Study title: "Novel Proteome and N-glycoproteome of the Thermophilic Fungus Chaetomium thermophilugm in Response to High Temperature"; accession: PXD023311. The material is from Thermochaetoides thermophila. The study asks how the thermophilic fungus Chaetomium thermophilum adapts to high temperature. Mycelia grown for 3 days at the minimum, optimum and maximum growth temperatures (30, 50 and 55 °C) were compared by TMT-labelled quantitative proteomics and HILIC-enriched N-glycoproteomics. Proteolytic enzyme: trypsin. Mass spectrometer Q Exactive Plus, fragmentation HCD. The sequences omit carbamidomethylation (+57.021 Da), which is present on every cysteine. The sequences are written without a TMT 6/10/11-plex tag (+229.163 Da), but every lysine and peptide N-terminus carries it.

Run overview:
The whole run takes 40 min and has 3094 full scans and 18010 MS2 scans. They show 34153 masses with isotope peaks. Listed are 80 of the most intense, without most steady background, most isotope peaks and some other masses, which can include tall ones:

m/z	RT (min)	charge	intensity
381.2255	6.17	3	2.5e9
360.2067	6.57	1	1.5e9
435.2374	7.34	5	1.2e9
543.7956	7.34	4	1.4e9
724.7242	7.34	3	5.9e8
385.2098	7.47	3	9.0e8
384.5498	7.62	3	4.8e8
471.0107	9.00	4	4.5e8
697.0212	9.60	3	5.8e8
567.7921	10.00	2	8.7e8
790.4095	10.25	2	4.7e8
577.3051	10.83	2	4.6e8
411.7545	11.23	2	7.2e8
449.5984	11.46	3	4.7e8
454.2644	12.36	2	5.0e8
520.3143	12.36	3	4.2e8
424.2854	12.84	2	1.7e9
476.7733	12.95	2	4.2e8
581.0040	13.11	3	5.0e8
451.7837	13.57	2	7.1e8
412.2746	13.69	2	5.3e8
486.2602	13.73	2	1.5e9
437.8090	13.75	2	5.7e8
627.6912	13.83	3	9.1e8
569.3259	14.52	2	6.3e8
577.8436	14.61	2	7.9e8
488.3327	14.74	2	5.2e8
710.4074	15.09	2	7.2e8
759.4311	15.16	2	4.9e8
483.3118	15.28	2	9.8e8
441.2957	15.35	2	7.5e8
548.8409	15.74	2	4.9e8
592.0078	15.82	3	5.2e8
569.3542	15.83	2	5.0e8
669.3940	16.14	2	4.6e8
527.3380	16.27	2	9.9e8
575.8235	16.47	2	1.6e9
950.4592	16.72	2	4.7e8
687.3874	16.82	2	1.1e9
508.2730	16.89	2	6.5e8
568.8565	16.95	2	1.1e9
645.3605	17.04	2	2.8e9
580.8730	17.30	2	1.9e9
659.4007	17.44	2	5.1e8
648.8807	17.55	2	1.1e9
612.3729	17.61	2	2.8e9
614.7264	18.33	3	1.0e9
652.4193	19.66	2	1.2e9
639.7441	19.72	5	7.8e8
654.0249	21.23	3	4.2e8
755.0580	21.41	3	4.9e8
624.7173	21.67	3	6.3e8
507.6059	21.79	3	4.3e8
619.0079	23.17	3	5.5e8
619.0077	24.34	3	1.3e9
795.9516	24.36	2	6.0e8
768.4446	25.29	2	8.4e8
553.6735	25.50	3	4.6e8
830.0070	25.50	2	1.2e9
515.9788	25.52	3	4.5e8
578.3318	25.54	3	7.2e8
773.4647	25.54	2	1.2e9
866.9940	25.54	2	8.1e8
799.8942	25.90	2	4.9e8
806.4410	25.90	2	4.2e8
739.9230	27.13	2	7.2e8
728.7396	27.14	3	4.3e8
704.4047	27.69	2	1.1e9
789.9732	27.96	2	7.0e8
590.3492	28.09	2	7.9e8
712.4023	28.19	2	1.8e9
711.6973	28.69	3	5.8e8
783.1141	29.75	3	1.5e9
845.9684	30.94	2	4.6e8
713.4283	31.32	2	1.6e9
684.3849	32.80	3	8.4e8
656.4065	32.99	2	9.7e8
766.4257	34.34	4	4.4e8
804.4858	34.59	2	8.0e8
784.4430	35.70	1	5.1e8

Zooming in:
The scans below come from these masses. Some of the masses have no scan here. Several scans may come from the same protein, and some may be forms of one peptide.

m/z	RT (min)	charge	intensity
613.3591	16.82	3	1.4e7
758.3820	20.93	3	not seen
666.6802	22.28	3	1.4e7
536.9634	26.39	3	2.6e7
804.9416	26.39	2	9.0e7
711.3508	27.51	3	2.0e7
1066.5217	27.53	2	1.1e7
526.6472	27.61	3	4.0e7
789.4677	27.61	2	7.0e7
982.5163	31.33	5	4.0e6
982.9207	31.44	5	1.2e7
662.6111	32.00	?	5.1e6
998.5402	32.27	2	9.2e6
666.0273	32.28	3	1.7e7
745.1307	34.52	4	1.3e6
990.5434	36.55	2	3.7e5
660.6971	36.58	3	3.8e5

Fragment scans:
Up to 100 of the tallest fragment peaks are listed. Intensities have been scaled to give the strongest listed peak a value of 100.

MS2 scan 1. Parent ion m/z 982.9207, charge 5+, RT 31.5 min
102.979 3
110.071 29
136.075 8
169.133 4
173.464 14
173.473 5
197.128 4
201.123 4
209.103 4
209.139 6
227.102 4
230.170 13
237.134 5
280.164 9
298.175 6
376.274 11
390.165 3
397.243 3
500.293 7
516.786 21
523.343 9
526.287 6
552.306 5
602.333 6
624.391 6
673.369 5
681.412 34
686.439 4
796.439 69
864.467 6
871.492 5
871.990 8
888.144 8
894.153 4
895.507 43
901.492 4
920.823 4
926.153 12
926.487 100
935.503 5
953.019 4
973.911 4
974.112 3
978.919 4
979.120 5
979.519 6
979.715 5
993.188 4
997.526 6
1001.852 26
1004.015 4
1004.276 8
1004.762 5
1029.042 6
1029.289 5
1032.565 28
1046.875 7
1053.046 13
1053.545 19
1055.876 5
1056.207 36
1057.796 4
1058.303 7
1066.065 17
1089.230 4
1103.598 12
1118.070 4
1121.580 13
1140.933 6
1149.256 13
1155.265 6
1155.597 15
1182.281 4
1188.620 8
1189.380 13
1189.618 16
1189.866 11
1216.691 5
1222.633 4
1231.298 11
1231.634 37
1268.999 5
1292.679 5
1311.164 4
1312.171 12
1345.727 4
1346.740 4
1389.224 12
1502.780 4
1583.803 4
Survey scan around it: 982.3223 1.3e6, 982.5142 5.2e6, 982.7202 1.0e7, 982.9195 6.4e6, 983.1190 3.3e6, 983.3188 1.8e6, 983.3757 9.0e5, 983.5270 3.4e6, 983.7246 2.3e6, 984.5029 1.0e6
Assignments: y1 +K = 376.27 | y2 +F = 523.34 | y3 +T = 624.39 | y4 +G = 681.41 | y5 +D = 796.44 | y6 +V = 895.51 | y7 +H = 1032.57 | y7++ = 516.79 | y8 +A = 1103.60 | y8++ = 552.31 | y9 +L = 1216.69 | y10 +E = 1345.73 | y10++ = 673.37 | y14++ = 871.49 | y15++ +Y = 953.02 | y17++ +PE = 1066.07 | b4 = 602.33 | b7++ +IQR = 500.29 | b14++ = 901.49 | b17++ +TSD = 1053.05 | b19+++ +EK = 864.47 | b20+++ +A = 888.14 | b21++ +D = 1389.22 | b21+++ = 926.49 | b23+++ +PE = 1001.85 | b24++ +Y = 1583.80 | b24+++ = 1056.21 | b26+++ +PV = 1121.58 | b27+++ +T = 1155.27 | b29+++ +VE = 1231.30 | b30+++ +L = 1269.00 | b31+++ +A = 1292.68 | parent-NH3^5 = 978.92 | int PV-CO = 169.13 | int PV = 197.13 | int VT = 201.12 | int AH = 209.10 | int HV-CO = 209.14 | int PE = 227.10 | int HV = 237.13 | int PVT-H2O = 280.16 | int PVT = 298.18 | int PEY = 390.17 | int PVTV = 397.24 | int PVTVE = 526.29 | Imm-H = 110.07 | Imm-Y = 136.08 | intact tag = 230.17 | y14++ M+1 = 871.99 | parent-NH3^5 M+1 = 979.12 | b17++ M+1 = 1053.55 | b27+++ M+1 = 1155.60 | b29+++ M+1 = 1231.63 | y10 M+1 = 1346.74
Best match: SGVEIQRPWTITGFTSDEKADPEYPVTVELAHVDGTFK via the M+3 peak (confidence 0.99)
Protein: Phenol 2-monooxygenase-like protein (CTHT_0016100, G0S261, Chaetomium thermophilum)

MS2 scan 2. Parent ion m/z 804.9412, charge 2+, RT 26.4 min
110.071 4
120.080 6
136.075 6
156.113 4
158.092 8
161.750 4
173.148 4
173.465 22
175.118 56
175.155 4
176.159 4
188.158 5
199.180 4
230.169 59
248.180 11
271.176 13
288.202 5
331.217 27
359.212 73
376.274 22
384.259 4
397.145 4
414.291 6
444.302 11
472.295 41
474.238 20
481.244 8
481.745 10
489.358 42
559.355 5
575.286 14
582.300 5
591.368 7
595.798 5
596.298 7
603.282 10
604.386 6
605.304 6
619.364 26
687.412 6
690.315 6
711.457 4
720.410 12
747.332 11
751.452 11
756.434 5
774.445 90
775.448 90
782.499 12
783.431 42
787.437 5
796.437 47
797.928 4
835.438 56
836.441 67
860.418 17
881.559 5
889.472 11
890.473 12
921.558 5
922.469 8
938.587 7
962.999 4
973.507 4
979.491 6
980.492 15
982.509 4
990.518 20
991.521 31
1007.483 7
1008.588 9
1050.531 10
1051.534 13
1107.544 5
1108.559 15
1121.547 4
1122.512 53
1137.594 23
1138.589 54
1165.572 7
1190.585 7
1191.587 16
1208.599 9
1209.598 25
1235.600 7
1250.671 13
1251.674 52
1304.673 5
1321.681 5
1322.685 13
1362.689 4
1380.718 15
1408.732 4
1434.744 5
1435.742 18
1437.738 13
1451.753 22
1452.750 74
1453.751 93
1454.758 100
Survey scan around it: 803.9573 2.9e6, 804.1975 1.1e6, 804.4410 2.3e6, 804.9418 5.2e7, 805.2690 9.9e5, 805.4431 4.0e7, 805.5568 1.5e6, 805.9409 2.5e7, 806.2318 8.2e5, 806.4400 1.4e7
Assignments: y1 +R = 175.12 | y2 +I = 288.20 | y5 +GTL = 559.36 | y7 +GA = 687.41 | y8 +S = 774.45 | y9 +D = 889.47 | y10 +T = 990.52 | y11 +F = 1137.59 | y12 +L = 1250.67 | b1 +E = 359.21 | b2 +L = 472.30 | b3 +F = 619.36 | b4 +T = 720.41 | b5 +D = 835.44 | b6 +S = 922.47 | b7 +G = 979.49 | b8 +A = 1050.53 | b9 +G = 1107.54 | b10 +T = 1208.60 | b11 +L = 1321.68 | y1-NH3 = 158.09 | y2-NH3 = 271.18 | y3-NH3 = 384.26 | y8-H2O = 756.43 | b10-H2O = 1190.59 | a1 = 331.22 | a2 = 444.30 | a3 = 591.37 | Imm-F = 120.08 | intact tag = 230.17 | y8 M+1 = 775.45 | y9 M+1 = 890.47 | b8 M+1 = 1051.53
Best match: ELFTDSGAGTLIR (confidence 0.99)
Protein: Nicotinate-nucleotide pyrophosphorylase [carboxylating] (CTHT_0014810, G0S1U1, Chaetomium thermophilum)

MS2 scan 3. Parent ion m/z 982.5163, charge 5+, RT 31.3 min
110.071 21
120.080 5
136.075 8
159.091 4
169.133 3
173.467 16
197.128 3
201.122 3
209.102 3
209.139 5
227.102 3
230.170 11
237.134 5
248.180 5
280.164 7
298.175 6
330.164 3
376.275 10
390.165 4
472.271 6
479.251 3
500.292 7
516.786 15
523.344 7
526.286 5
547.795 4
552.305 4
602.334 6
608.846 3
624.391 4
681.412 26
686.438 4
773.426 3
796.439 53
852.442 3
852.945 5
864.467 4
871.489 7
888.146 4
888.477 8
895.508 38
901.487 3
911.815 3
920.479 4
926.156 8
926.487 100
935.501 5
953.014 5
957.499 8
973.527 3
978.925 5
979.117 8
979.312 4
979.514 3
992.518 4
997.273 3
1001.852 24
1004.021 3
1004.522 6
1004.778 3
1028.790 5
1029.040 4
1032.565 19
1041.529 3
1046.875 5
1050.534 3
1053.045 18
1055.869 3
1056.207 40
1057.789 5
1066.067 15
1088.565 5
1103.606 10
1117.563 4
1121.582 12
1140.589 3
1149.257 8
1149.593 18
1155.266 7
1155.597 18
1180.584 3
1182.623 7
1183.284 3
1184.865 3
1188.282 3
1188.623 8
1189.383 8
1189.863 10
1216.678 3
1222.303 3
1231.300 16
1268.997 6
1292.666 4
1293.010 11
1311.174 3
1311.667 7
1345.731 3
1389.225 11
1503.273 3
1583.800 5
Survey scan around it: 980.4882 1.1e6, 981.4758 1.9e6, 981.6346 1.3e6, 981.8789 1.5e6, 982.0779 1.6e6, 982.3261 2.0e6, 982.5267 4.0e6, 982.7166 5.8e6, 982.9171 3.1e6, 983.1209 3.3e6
Assignments: y1 +K = 376.28 | y2 +F = 523.34 | y3 +T = 624.39 | y4 +G = 681.41 | y5 +D = 796.44 | y6 +V = 895.51 | y7 +H = 1032.57 | y7++ = 516.79 | y8 +A = 1103.61 | y8++ = 552.31 | y9 +L = 1216.68 | y9++ = 608.85 | y10 +E = 1345.73 | y12++ +TV = 773.43 | y14++ +PV = 871.49 | y15++ +Y = 953.01 | y17++ +PE = 1066.07 | y23++ = 1503.27 | b4 = 602.33 | b7++ +IQR = 500.29 | b14++ = 901.49 | b17++ +TSD = 1053.05 | b18++ +E = 1117.56 | b19+++ +K = 864.47 | b20+++ +A = 888.15 | b21++ +D = 1389.23 | b21+++ = 926.49 | b23+++ +PE = 1001.85 | b24++ +Y = 1583.80 | b24+++ = 1056.21 | b25+++ +P = 1088.57 | b26+++ +V = 1121.58 | b27+++ +T = 1155.27 | b28+++ +V = 1188.28 | b29+++ +E = 1231.30 | b30+++ +L = 1269.00 | b31+++ +A = 1292.67 | int PV-CO = 169.13 | int PV = 197.13 | int VT = 201.12 | int AH = 209.10 | int HV-CO = 209.14 | int PE = 227.10 | int HV = 237.13 | int PVT-H2O = 280.16 | int PVT = 298.18 | int TVE = 330.16 | int PEY = 390.17 | int PVTVE = 526.29 | Imm-H = 110.07 | Imm-F = 120.08 | Imm-Y = 136.08 | Imm-W = 159.09 | intact tag = 230.17 | b20+++ M+1 = 888.48 | b27+++ M+1 = 1155.60 | b28+++ M+1 = 1188.62 | b31+++ M+1 = 1293.01
Best match: SGVEIQRPWTITGFTSDEKADPEYPVTVELAHVDGTFK via the M+1 peak (confidence 0.99)
Protein: Phenol 2-monooxygenase-like protein (CTHT_0016100, G0S261, Chaetomium thermophilum)

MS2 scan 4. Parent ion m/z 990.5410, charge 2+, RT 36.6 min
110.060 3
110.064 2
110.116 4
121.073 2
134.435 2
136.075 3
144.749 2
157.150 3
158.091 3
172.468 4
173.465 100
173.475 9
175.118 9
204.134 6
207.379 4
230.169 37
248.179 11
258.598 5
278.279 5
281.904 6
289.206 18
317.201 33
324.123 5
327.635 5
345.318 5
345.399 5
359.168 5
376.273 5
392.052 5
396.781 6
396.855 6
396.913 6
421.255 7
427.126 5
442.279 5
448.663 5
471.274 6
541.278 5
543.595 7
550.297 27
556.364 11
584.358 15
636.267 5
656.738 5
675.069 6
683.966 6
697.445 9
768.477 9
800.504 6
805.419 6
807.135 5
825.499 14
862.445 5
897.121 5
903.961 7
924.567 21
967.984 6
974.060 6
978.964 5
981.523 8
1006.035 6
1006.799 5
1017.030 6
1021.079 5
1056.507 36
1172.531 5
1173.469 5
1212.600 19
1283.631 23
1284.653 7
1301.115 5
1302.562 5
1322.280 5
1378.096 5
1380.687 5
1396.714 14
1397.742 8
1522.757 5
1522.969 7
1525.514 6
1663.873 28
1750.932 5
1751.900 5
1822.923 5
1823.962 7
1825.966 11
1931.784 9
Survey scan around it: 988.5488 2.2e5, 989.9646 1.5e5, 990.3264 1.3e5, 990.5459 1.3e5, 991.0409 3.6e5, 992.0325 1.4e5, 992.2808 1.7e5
Assignments: y1 +R = 175.12 | y3 +VF = 421.26 | y4 +E = 550.30 | y8 = 1056.51 | y10 +GV = 1212.60 | y11 +A = 1283.63 | y12 +L = 1396.71 | y15 +PGI = 1663.87 | b1 +S = 317.20 | b3 +PG = 471.27 | b4 +I = 584.36 | b5 +L = 697.45 | b6 +A = 768.48 | b7 +G = 825.50 | b8 +V = 924.57 | y1-NH3 = 158.09 | a1 = 289.21 | a4 = 556.36 | int PFFN[Deamidated]E = 636.27 | intact tag = 230.17
Best match: SPGILAGVPFFN[Deamidated]EVFR (confidence 0.95)
Protein: Nicotinate-nucleotide pyrophosphorylase [carboxylating] (CTHT_0014810, G0S1U1, Chaetomium thermophilum)

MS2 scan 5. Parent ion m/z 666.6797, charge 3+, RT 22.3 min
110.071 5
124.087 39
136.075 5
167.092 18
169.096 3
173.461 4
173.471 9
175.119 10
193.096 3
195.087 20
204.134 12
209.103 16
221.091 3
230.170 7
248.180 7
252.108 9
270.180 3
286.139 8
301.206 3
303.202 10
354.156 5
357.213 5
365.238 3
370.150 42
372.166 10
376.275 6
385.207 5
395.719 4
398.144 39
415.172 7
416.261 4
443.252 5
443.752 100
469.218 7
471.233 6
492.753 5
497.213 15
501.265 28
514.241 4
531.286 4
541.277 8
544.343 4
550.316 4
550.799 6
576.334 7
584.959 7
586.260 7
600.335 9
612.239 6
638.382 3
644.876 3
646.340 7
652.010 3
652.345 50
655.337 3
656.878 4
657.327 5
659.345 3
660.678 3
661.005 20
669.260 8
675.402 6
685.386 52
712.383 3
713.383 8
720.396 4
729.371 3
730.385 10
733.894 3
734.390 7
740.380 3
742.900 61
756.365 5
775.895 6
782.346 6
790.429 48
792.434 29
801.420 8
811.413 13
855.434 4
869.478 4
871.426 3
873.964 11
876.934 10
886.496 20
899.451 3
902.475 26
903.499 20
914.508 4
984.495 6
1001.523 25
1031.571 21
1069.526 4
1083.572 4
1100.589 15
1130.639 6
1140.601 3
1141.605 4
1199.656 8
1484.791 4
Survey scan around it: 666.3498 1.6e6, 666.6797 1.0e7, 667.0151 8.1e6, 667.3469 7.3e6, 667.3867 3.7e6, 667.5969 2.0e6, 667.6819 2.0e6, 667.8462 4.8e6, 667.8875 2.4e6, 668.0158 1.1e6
Assignments: none made
Best match: no confident match

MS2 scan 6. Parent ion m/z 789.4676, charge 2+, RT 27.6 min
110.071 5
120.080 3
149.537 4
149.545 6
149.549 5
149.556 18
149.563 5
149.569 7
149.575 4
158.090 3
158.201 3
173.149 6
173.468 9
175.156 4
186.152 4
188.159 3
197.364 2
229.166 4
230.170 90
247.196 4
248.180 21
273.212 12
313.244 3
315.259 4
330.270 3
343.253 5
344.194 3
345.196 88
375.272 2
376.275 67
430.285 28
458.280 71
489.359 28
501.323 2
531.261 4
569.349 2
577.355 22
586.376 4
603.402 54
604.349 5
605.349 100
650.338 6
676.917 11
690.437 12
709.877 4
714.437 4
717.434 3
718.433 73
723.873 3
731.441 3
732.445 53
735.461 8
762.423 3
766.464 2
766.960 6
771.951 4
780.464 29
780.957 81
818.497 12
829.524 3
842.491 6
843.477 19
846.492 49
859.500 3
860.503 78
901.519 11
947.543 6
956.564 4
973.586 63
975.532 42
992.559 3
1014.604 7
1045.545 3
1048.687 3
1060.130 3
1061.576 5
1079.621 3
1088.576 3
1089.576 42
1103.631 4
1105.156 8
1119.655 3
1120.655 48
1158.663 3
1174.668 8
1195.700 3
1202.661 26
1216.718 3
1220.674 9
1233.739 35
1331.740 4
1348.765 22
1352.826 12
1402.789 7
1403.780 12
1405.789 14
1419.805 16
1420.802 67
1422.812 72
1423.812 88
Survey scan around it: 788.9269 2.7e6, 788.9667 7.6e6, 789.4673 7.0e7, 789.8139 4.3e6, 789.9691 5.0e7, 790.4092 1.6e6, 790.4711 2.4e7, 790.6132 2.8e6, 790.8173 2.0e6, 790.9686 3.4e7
Assignments: y1 +K = 376.28 | y2 +L = 489.36 | y3 +N = 603.40 | y4 +E = 732.45 | y5 +Q = 860.50 | y6 +L = 973.59 | y7 +F = 1120.66 | y8 +L = 1233.74 | b1 +D = 345.20 | b2 +L = 458.28 | b3 +F = 605.35 | b4 +L = 718.43 | b5 +Q = 846.49 | b6 +E = 975.53 | b7 +N = 1089.58 | b8 +L = 1202.66 | y3-NH3 = 586.38 | y4-H2O = 714.44 | y5-H2O = 842.49 | y5-NH3 = 843.48 | y6-NH3 = 956.56 | y7-NH3 = 1103.63 | y8-NH3 = 1216.72 | a2 = 430.29 | a3 = 577.36 | a4 = 690.44 | a5 = 818.50 | a6 = 947.54 | a7 = 1061.58 | a8 = 1174.67 | parent-H2O++ = 780.46 | parent-NH3++ = 780.96 | Imm-F = 120.08 | intact tag = 230.17
Best match: DLFLQENLK (confidence 0.99)
Protein: Nicotinate-nucleotide pyrophosphorylase [carboxylating] (CTHT_0014810, G0S1U1, Chaetomium thermophilum)

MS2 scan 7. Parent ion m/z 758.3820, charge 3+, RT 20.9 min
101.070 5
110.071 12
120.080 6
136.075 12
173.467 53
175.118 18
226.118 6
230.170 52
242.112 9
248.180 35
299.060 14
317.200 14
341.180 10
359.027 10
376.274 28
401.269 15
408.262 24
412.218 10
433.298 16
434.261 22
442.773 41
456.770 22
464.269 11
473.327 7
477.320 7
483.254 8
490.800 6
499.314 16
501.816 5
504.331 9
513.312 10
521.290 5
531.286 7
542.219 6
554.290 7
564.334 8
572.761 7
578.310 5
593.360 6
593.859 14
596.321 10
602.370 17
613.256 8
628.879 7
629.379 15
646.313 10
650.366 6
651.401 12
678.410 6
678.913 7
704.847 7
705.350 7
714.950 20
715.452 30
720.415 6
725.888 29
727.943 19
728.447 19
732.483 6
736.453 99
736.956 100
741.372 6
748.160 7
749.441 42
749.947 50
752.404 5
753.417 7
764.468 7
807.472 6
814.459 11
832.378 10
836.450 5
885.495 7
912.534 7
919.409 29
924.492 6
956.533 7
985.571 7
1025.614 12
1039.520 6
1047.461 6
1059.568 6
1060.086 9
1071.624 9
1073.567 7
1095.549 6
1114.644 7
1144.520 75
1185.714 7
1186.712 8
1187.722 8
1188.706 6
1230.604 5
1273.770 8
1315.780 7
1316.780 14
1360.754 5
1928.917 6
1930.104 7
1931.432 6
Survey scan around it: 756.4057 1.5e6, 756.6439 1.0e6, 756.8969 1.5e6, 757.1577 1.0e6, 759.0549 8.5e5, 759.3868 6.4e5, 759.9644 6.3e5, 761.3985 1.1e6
Assignments: none made
Best match: no reliable match

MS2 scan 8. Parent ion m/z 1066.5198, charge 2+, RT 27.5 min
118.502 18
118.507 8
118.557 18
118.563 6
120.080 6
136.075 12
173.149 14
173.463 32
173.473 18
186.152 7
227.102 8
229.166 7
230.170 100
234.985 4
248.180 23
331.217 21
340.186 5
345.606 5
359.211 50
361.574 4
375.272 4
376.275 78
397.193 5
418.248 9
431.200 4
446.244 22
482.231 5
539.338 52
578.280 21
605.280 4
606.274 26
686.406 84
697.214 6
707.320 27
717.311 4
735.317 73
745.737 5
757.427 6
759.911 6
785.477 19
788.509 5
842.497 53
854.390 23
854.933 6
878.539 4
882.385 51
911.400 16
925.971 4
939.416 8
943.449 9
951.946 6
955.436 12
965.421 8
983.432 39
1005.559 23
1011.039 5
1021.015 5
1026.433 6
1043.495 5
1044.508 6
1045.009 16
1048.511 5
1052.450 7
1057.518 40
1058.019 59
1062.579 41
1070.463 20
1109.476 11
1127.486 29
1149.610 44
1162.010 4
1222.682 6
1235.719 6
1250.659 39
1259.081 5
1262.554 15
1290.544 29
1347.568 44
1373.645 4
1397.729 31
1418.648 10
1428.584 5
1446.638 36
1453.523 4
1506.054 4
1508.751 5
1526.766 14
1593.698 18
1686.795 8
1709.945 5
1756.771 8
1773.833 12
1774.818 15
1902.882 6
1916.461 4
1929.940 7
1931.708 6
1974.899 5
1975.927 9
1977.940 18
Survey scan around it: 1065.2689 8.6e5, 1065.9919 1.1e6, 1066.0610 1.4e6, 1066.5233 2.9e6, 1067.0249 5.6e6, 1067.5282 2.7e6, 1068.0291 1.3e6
Assignments: y1 +K = 376.28 | y2 +Y = 539.34 | y3 +F = 686.41 | y4 +V = 785.48 | y5 +G = 842.50 | y6 +Y = 1005.56 | y7 +G = 1062.58 | y8 +S = 1149.61 | y9 +T = 1250.66 | y10 +F = 1397.73 | y11 +E = 1526.77 | y12 +C = 1686.80 | y13 +S = 1773.83 | b1 +E = 359.21 | b2 +S = 446.24 | b3 +C = 606.27 | b4 +E = 735.32 | b5 +F = 882.39 | b6 +T = 983.43 | b7 +S = 1070.46 | b8 +G = 1127.49 | b9 +Y = 1290.54 | b10 +G = 1347.57 | b11 +V = 1446.64 | b12 +F = 1593.70 | b13 +Y = 1756.77 | y11-H2O = 1508.75 | b4-H2O = 717.31 | b6-H2O = 965.42 | b7-H2O = 1052.45 | b8-H2O = 1109.48 | a1 = 331.22 | a2 = 418.25 | a3 = 578.28 | a4 = 707.32 | a5 = 854.39 | a6 = 955.44 | a9 = 1262.55 | a11 = 1418.65 | parent-H2O++ = 1057.52 | Imm-F = 120.08 | Imm-Y = 136.08 | intact tag = 230.17 | parent-H2O++ M+1 = 1058.02
Best match: ESCEFTSGYGVFYK (confidence 0.99)
Protein: Phenol 2-monooxygenase-like protein (CTHT_0016100, G0S261, Chaetomium thermophilum)

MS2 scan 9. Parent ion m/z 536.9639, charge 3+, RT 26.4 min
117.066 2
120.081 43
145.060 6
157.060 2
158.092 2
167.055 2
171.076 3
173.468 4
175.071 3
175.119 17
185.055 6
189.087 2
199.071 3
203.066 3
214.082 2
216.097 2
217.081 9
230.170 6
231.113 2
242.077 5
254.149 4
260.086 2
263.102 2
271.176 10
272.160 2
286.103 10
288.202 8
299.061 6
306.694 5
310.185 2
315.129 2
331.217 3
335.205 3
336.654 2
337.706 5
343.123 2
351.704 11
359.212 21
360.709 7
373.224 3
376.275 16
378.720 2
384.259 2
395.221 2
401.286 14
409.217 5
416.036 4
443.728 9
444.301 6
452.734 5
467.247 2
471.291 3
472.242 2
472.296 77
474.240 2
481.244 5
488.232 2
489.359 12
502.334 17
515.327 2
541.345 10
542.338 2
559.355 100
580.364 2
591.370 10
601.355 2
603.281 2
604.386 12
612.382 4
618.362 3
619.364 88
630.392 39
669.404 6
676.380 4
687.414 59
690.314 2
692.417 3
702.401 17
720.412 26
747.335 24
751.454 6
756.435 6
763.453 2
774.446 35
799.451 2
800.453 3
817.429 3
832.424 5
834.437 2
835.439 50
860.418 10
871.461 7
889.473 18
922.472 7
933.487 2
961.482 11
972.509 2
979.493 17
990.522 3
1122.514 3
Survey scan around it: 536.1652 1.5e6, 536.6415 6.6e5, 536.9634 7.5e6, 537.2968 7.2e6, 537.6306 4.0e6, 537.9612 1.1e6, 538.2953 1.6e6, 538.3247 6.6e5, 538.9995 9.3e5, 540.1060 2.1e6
The same neutral mass as scan 2, in a different charge state and at about the same time. Recurring here: that scan's b7, y1, y2, y5, y7, y8, y9 and y10.
Assignments: y1 +R = 175.12 | y2 +I = 288.20 | y3 +L = 401.29 | y4 +T = 502.33 | y5 +G = 559.36 | y6 +A = 630.39 | y7 +G = 687.41 | y8 +S = 774.45 | y9 +D = 889.47 | y10 +T = 990.52 | b1 +E = 359.21 | b2 +L = 472.30 | b3 +F = 619.36 | b4 +T = 720.41 | b5 +D = 835.44 | b6 +S = 922.47 | b7 +G = 979.49 | y1-NH3 = 158.09 | y2-NH3 = 271.18 | y3-NH3 = 384.26 | y5-H2O = 541.35 | y6-H2O = 612.38 | y6-H2O++ = 306.69 | y7-H2O = 669.40 | y7-H2O++ = 335.21 | y8-H2O = 756.44 | y8-H2O++ = 378.72 | y9-H2O = 871.46 | y10-H2O = 972.51 | b3-H2O = 601.36 | b4-H2O = 702.40 | b5-H2O = 817.43 | b7-H2O = 961.48 | a1 = 331.22 | a2 = 444.30 | a3 = 591.37 | a4 = 692.42 | int SG-CO = 117.07 | int SG = 145.06 | int DS-CO = 175.07 | int DS-H2O = 185.06 | int TD-CO = 189.09 | int TD-H2O = 199.07 | int DS = 203.07 | int SGA = 216.10 | int TD = 217.08 | int DSG-H2O = 242.08 | int GTL-H2O = 254.15 | int DSG = 260.09 | int GTL = 272.16 | Imm-F = 120.08 | intact tag = 230.17
Best match: ELFTDSGAGTLIR (confidence 0.99)
Protein: Nicotinate-nucleotide pyrophosphorylase [carboxylating] (CTHT_0014810, G0S1U1, Chaetomium thermophilum)
Probably co-isolated: EDESGIFDIK [z=3] - y1 = 376.28 | b2 = 474.24 | y2 = 489.36 | b3 = 603.28 | y3 = 604.39 | b4 = 690.31 | b5 = 747.34 | y4 = 751.45 | b6 = 860.42 | b8 = 1122.51

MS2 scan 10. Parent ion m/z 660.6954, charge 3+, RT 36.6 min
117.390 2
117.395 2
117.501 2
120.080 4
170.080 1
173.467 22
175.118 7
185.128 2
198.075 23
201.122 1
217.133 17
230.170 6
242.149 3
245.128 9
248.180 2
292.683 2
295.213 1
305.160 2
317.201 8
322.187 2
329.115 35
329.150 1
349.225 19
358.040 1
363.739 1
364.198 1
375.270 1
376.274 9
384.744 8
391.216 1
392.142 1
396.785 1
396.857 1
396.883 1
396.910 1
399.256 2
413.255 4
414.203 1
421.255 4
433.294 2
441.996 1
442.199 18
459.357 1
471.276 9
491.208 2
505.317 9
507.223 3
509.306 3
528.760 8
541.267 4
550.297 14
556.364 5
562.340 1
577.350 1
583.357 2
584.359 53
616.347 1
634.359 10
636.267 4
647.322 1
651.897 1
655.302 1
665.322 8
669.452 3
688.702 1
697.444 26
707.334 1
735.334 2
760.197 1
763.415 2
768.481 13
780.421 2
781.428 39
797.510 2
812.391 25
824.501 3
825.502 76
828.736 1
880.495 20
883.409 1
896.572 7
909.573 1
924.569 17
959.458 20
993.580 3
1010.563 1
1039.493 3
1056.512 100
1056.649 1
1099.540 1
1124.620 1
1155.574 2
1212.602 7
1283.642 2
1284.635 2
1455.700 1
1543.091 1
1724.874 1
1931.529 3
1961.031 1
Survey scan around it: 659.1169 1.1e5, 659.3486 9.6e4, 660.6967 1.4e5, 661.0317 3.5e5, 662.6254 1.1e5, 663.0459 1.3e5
The same neutral mass as scan 4, in a different charge state and at about the same time. The peaks in common include that scan's b7, b8, y1, y3, y4, y8, y10 and y11.
Assignments: y1 +R = 175.12 | y2 +F = 322.19 | y3 +V = 421.26 | y4 +E = 550.30 | y5 +N[Deamidated] = 665.32 | y6 +F = 812.39 | y7 +F = 959.46 | y8 +P = 1056.51 | y8++ = 528.76 | y9 +V = 1155.57 | y10 +G = 1212.60 | y11 +A = 1283.64 | b1 +S = 317.20 | b3 +PG = 471.28 | b4 +I = 584.36 | b5 +L = 697.44 | b6 +A = 768.48 | b7 +G = 825.50 | b8 +V = 924.57 | y2-NH3 = 305.16 | y8-NH3 = 1039.49 | a4 = 556.36 | a5 = 669.45 | a7 = 797.51 | a8 = 896.57 | int LA = 185.13 | int PF-CO = 217.13 | int LAG = 242.15 | int PF = 245.13 | int FN[Deamidated]E = 392.14 | int PFFN[Deamidated] = 507.22 | int PGILAG = 509.31 | int PFFN[Deamidated]E = 636.27 | int PFFN[Deamidated]EV = 735.33 | Imm-F = 120.08 | intact tag = 230.17 | y11 M+1 = 1284.64
Best match: SPGILAGVPFFN[Deamidated]EVFR (confidence 0.99)
Protein: Nicotinate-nucleotide pyrophosphorylase [carboxylating] (CTHT_0014810, G0S1U1, Chaetomium thermophilum)

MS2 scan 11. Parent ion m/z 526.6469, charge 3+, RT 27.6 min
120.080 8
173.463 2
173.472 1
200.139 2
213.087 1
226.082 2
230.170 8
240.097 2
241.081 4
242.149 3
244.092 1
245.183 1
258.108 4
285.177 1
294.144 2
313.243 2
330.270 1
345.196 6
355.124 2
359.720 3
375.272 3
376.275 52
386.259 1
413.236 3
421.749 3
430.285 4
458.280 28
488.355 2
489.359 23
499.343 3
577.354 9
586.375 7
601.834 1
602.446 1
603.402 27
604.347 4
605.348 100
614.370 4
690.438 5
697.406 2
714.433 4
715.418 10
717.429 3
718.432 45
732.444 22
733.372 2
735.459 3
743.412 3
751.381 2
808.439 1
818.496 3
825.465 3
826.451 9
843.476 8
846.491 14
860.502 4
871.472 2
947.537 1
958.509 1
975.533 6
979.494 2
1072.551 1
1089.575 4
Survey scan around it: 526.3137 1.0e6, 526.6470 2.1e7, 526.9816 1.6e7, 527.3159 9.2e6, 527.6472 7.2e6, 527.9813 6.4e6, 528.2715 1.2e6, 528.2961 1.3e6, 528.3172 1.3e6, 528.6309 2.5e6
Same neutral mass as scan 6, at another charge and at about the same time. The peaks in common include scan 6's b5, b6, b7, y1, y2, y3, y4 and y5.
Assignments: y1 +K = 376.28 | y2 +L = 489.36 | y2++ = 245.18 | y3 +N = 603.40 | y4 +E = 732.44 | y5 +Q = 860.50 | b1 +D = 345.20 | b2 +L = 458.28 | b3 +F = 605.35 | b4 +L = 718.43 | b5 +Q = 846.49 | b6 +E = 975.53 | b7 +N = 1089.58 | y3-NH3 = 586.38 | y4-H2O = 714.43 | y4-NH3 = 715.42 | y5-NH3 = 843.48 | y5-H2O++ = 421.75 | b6-NH3 = 958.51 | b7-NH3 = 1072.55 | a2 = 430.29 | a3 = 577.35 | a4 = 690.44 | a5 = 818.50 | a6 = 947.54 | int EN-H2O = 226.08 | int QE-H2O = 240.10 | int LQ = 242.15 | int EN = 244.09 | int QE = 258.11 | Imm-F = 120.08 | intact tag = 230.17
Best match: DLFLQENLK (confidence 0.99)
Protein: Nicotinate-nucleotide pyrophosphorylase [carboxylating] (CTHT_0014810, G0S1U1, Chaetomium thermophilum)

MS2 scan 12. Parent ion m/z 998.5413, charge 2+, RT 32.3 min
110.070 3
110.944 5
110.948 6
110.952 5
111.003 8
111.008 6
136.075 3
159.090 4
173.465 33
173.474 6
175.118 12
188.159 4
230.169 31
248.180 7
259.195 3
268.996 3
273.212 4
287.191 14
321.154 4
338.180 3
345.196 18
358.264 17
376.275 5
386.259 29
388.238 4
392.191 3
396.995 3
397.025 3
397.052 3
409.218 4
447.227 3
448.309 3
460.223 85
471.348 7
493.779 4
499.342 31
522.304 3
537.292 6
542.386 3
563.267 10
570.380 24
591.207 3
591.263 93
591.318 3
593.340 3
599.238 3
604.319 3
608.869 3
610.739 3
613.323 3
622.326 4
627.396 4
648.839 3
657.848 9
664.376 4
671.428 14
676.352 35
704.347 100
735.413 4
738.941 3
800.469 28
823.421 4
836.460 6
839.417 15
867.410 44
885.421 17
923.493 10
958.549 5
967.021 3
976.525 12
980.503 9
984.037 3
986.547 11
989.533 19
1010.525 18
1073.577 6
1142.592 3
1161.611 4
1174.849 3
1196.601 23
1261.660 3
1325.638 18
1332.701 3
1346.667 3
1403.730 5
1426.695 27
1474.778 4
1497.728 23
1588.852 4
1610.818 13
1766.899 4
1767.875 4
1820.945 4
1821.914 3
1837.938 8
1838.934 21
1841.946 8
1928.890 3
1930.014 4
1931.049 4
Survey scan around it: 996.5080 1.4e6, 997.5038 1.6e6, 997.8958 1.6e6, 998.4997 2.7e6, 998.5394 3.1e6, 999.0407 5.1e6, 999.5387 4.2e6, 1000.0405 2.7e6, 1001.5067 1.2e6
Assignments: y1 +R = 175.12 | y2 +Y = 338.18 | y3 +A = 409.22 | y4 +L = 522.30 | y5 +A = 593.34 | y6 +A = 664.38 | y7 +A = 735.41 | y8 +T = 836.46 | y9 +S = 923.49 | y10 +S = 1010.53 | y11 +W = 1196.60 | y12 +E = 1325.64 | y13 +T = 1426.70 | y14 +A = 1497.73 | y15 +L = 1610.82 | b1 +G = 287.19 | b2 +V = 386.26 | b3 +L = 499.34 | b4 +A = 570.38 | b5 +T = 671.43 | b6 +E = 800.47 | b7 +W = 986.55 | b8 +S = 1073.58 | b10 +ST = 1261.66 | b11 +A = 1332.70 | b12 +A = 1403.73 | b13 +A = 1474.78 | y2-NH3 = 321.15 | y3-NH3 = 392.19 | b9-H2O = 1142.59 | a1 = 259.20 | a2 = 358.26 | a3 = 471.35 | a4 = 542.39 | a7 = 958.55 | parent-H2O++ = 989.53 | Imm-Y = 136.08 | Imm-W = 159.09 | intact tag = 230.17
Best match: GVLATEWSSTAAALAYR (confidence 0.99)
Protein: ABM domain-containing protein (CTHT_0059840, G0SEV5, Chaetomium thermophilum)

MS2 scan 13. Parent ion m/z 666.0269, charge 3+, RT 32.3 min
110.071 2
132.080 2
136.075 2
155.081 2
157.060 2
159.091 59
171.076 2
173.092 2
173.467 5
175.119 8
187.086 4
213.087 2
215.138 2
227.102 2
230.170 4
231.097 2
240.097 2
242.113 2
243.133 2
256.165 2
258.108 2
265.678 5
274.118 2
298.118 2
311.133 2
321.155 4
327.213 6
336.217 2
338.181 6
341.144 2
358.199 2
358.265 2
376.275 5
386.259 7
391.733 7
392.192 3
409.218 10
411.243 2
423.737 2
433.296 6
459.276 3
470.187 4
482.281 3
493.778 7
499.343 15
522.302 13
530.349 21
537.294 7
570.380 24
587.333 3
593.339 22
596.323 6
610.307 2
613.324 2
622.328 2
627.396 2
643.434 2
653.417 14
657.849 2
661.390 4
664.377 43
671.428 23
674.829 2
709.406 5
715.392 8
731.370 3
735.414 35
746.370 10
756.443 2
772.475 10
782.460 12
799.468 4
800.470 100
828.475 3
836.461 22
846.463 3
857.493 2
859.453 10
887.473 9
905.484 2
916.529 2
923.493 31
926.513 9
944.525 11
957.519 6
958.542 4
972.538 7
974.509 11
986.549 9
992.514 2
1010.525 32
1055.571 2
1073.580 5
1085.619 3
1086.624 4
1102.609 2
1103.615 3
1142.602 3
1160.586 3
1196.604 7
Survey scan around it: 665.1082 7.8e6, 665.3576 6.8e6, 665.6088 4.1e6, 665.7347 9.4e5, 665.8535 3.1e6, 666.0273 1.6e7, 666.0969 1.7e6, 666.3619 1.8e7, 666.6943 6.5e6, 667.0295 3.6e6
The same neutral mass as scan 12, at another charge and at about the same time. Recurring here: that scan's y4, y5, y6, y7, y8, y9, y10 and y11.
Assignments: y1 +R = 175.12 | y2 +Y = 338.18 | y3 +A = 409.22 | y4 +L = 522.30 | y5 +A = 593.34 | y6 +A = 664.38 | y7 +A = 735.41 | y8 +T = 836.46 | y9 +S = 923.49 | y10 +S = 1010.53 | y11 +W = 1196.60 | b2 +GV = 386.26 | b3 +L = 499.34 | b4 +A = 570.38 | b5 +T = 671.43 | b6 +E = 800.47 | b7 +W = 986.55 | b8 +S = 1073.58 | y2-NH3 = 321.16 | y3-NH3 = 392.19 | y9-H2O = 905.48 | y10-H2O = 992.51 | b5-H2O = 653.42 | b6-H2O = 782.46 | b8-H2O = 1055.57 | b9-H2O = 1142.60 | a2 = 358.27 | a5 = 643.43 | a6 = 772.48 | int AT-H2O = 155.08 | int AT = 173.09 | int TE-H2O = 213.09 | int TE = 231.10 | int AAL = 256.17 | int WS = 274.12 | Imm-Y = 136.08 | Imm-W = 159.09 | intact tag = 230.17
Best match: GVLATEWSSTAAALAYR (confidence 0.99)
Protein: ABM domain-containing protein (CTHT_0059840, G0SEV5, Chaetomium thermophilum)
Probably co-isolated: CGLGELLLPENEPGSSIMPGK [z=4] - y1 = 376.28 | y2 = 433.30 | y3 = 530.35 | y4 = 661.39 | b5 = 746.37 | b6 = 859.45 | b7 = 972.54 | b8 = 1085.62 | y9 = 1102.61

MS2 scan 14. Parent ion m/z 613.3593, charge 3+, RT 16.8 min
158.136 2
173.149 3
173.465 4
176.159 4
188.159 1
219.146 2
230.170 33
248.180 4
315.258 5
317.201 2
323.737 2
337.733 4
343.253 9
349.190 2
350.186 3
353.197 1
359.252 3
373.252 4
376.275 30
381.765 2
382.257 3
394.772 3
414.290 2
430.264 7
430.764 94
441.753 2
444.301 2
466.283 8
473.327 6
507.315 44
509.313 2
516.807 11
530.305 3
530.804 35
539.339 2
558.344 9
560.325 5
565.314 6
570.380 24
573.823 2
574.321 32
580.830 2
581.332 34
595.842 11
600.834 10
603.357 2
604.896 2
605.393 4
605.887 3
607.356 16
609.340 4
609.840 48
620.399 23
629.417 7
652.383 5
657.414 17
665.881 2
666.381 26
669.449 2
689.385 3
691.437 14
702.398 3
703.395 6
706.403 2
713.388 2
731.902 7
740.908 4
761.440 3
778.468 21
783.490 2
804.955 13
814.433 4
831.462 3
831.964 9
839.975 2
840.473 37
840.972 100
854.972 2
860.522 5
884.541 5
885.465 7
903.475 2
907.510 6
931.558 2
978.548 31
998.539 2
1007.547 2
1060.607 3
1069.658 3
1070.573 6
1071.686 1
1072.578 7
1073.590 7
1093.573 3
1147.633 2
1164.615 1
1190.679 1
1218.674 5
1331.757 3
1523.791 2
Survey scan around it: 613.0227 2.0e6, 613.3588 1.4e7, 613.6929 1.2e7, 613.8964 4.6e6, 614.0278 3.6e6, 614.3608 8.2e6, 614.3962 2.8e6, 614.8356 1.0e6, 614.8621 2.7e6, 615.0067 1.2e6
Assignments: y1 +K = 376.28 | y2 +M = 507.32 | y3 +I = 620.40 | y4 +A = 691.44 | y5 +S = 778.47 | y6 +E = 907.51 | y7 +A = 978.55 | y8 +D = 1093.57 | y9 +A = 1164.62 | y10++ +K = 761.44 | b1 +S = 317.20 | b2++ +K = 337.73 | b3++ +A = 373.25 | b4 +D = 860.52 | b4++ = 430.76 | b5 +A = 931.56 | b5++ = 466.28 | b6 +E = 1060.61 | b6++ = 530.80 | b7 +S = 1147.63 | b7++ = 574.32 | b8 +A = 1218.67 | b8++ = 609.84 | b9 +I = 1331.76 | b9++ = 666.38 | b10++ +M = 731.90 | y1-NH3 = 359.25 | b7-H2O++ = 565.31 | b8-H2O++ = 600.83 | a8 = 1190.68 | parent-H2O+++ = 607.36 | intact tag = 230.17
Best match: SKADAESAIMK (confidence 0.99)
Protein: ABM domain-containing protein (CTHT_0059840, G0SEV5, Chaetomium thermophilum)
Probably co-isolated: LTNVPPK [z=2] - b2 = 444.30 | y2 = 473.33 | b3 = 558.34 | y3 = 570.38 | b4 = 657.41 | y4 = 669.45 | y5 = 783.49 | y6 = 884.54

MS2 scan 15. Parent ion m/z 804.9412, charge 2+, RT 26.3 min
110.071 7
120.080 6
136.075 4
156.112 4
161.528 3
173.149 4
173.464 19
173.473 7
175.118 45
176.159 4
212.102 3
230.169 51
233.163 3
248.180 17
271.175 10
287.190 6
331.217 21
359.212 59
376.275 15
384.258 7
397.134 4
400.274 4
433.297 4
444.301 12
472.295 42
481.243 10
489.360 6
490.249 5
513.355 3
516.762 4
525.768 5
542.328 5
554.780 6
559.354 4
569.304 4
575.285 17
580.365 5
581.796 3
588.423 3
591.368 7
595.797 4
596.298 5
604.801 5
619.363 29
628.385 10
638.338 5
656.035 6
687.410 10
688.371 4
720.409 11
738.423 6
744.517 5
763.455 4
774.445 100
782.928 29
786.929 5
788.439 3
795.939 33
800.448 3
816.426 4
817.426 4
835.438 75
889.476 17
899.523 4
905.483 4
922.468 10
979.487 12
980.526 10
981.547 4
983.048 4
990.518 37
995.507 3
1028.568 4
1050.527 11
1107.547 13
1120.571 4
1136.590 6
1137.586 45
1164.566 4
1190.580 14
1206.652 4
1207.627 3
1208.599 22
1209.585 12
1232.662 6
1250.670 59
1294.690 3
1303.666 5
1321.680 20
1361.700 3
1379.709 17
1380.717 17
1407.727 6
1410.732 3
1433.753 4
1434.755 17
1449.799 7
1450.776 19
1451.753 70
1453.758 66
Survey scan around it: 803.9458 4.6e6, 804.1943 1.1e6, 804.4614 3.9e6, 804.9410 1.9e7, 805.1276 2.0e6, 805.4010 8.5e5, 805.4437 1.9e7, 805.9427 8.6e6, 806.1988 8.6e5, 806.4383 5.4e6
Same precursor as scan 2 and at about the same time. Recurring here: that scan's y1, y5, y7, y8, y9, y10, y11 and y12.
Assignments: y1 +R = 175.12 | y5 = 559.35 | y7 +GA = 687.41 | y8 +S = 774.45 | y9 +D = 889.48 | y10 +T = 990.52 | y11 +F = 1137.59 | y12 +L = 1250.67 | b1 +E = 359.21 | b2 +L = 472.30 | b3 +F = 619.36 | b4 +T = 720.41 | b5 +D = 835.44 | b6 +S = 922.47 | b7 +G = 979.49 | b8 +A = 1050.53 | b9 +G = 1107.55 | b10 +T = 1208.60 | b11 +L = 1321.68 | b12 +I = 1434.76 | y2-NH3 = 271.18 | y3-NH3 = 384.26 | y5-NH3 = 542.33 | y12-H2O = 1232.66 | b5-H2O = 817.43 | b10-H2O = 1190.58 | b11-H2O = 1303.67 | a1 = 331.22 | a2 = 444.30 | a3 = 591.37 | parent-H2O++ = 795.94 | Imm-F = 120.08 | intact tag = 230.17
Best match: ELFTDSGAGTLIR (confidence 0.99)
Protein: Nicotinate-nucleotide pyrophosphorylase [carboxylating] (CTHT_0014810, G0S1U1, Chaetomium thermophilum)

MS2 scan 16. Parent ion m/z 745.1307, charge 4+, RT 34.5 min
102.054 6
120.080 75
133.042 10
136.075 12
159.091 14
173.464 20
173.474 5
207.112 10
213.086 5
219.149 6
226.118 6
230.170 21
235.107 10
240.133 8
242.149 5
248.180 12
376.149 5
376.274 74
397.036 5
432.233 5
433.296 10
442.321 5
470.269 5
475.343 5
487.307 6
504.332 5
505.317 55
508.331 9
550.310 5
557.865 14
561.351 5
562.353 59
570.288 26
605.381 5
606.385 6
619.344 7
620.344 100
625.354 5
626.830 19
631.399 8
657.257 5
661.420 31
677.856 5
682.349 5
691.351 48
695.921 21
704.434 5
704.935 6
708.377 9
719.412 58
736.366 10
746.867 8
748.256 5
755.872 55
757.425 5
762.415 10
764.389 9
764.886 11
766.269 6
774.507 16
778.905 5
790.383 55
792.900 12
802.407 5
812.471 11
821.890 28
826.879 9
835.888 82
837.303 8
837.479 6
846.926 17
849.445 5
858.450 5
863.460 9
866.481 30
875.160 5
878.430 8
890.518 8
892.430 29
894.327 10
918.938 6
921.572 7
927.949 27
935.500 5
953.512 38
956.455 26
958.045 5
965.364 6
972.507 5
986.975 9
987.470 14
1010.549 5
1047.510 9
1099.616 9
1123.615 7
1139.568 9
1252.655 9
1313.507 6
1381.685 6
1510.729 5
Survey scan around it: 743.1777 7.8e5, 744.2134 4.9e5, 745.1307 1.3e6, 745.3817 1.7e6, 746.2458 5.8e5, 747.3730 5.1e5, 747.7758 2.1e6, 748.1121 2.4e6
Assignments: y1 +K = 376.27 | y2 +E = 505.32 | y3 +D = 620.34 | y4 +V = 719.41 | y5 +F = 866.48 | y6 +S = 953.51 | y8 +GL = 1123.62 | b3 +TFF = 625.35 | b4 +H = 762.42 | b5 +T = 863.46 | b5++ = 432.23 | b7 +FE = 1139.57 | b7++ = 570.29 | b8 +L = 1252.66 | b8++ = 626.83 | b9 +E = 1381.69 | b9++ = 691.35 | b10 +E = 1510.73 | b10++ = 755.87 | b11++ +C = 835.89 | b12++ +L = 892.43 | b13++ +A = 927.95 | b14++ +G = 956.46 | y2-H2O = 487.31 | y6-H2O = 935.50 | b9-H2O++ = 682.35 | b10-H2O++ = 746.87 | b11-H2O++ = 826.88 | b13-H2O++ = 918.94 | b16-H2O++ = 1047.51 | int SF-CO = 207.11 | int SF = 235.11 | int LAG = 242.15 | Imm-E = 102.05 | Imm-F = 120.08 | Imm-C(cam) = 133.04 | intact tag = 230.17
Best match: TFFHTFELEECLAGLSFVDEK (confidence 0.99)
Protein: Putative wiskott-aldrich syndrome protein (CTHT_0012580, G0S173, Chaetomium thermophilum)

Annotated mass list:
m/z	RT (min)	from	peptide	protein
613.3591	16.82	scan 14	SKADAESAIMK	ABM domain-containing protein (G0SEV5)
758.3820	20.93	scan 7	unknown	-
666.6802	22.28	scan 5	unknown	-
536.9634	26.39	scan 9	ELFTDSGAGTLIR	Nicotinate-nucleotide pyrophosphorylase [carboxylating] (G0S1U1)
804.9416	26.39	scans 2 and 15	ELFTDSGAGTLIR	Nicotinate-nucleotide pyrophosphorylase [carboxylating] (G0S1U1)
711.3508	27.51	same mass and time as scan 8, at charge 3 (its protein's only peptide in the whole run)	ESCEFTSGYGVFYK	Phenol 2-monooxygenase-like protein (G0S261) (rests on one peptide)
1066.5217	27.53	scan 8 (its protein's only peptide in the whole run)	ESCEFTSGYGVFYK	Phenol 2-monooxygenase-like protein (G0S261) (rests on one peptide)
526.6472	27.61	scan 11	DLFLQENLK	Nicotinate-nucleotide pyrophosphorylase [carboxylating] (G0S1U1)
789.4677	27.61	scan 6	DLFLQENLK	Nicotinate-nucleotide pyrophosphorylase [carboxylating] (G0S1U1)
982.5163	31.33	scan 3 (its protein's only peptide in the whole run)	SGVEIQRPWTITGFTSDEKADPEYPVTVELAHVDGTFK via the M+1 peak	Phenol 2-monooxygenase-like protein (G0S261) (rests on one peptide)
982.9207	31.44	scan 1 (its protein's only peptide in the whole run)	SGVEIQRPWTITGFTSDEKADPEYPVTVELAHVDGTFK via the M+3 peak	Phenol 2-monooxygenase-like protein (G0S261) (rests on one peptide)
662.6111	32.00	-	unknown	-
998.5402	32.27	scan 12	GVLATEWSSTAAALAYR	ABM domain-containing protein (G0SEV5)
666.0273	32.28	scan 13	GVLATEWSSTAAALAYR	ABM domain-containing protein (G0SEV5)
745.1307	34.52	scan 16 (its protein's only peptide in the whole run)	TFFHTFELEECLAGLSFVDEK	Putative wiskott-aldrich syndrome protein (G0S173) (rests on one peptide)
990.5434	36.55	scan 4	SPGILAGVPFFN[Deamidated]EVFR	Nicotinate-nucleotide pyrophosphorylase [carboxylating] (G0S1U1)
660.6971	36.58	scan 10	SPGILAGVPFFN[Deamidated]EVFR	Nicotinate-nucleotide pyrophosphorylase [carboxylating] (G0S1U1)

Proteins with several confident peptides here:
- Scans 1, 3 and 8: 2 peptides of Phenol 2-monooxygenase-like protein (CTHT_0016100, G0S261, Chaetomium thermophilum). These scans cover residues 140-177 and 421-434 of its 651 residues.
- Scans 2, 4, 6, 9, 10, 11 and 15: 3 peptides of Nicotinate-nucleotide pyrophosphorylase [carboxylating] (CTHT_0014810, G0S1U1, Chaetomium thermophilum). These scans cover residues 154-162, 320-332 and 942-957 of its 1194 residues.
- Scans 12, 13 and 14: 2 peptides of ABM domain-containing protein (CTHT_0059840, G0SEV5, Chaetomium thermophilum). These scans cover residues 47-63 and 159-169 of its 191 residues.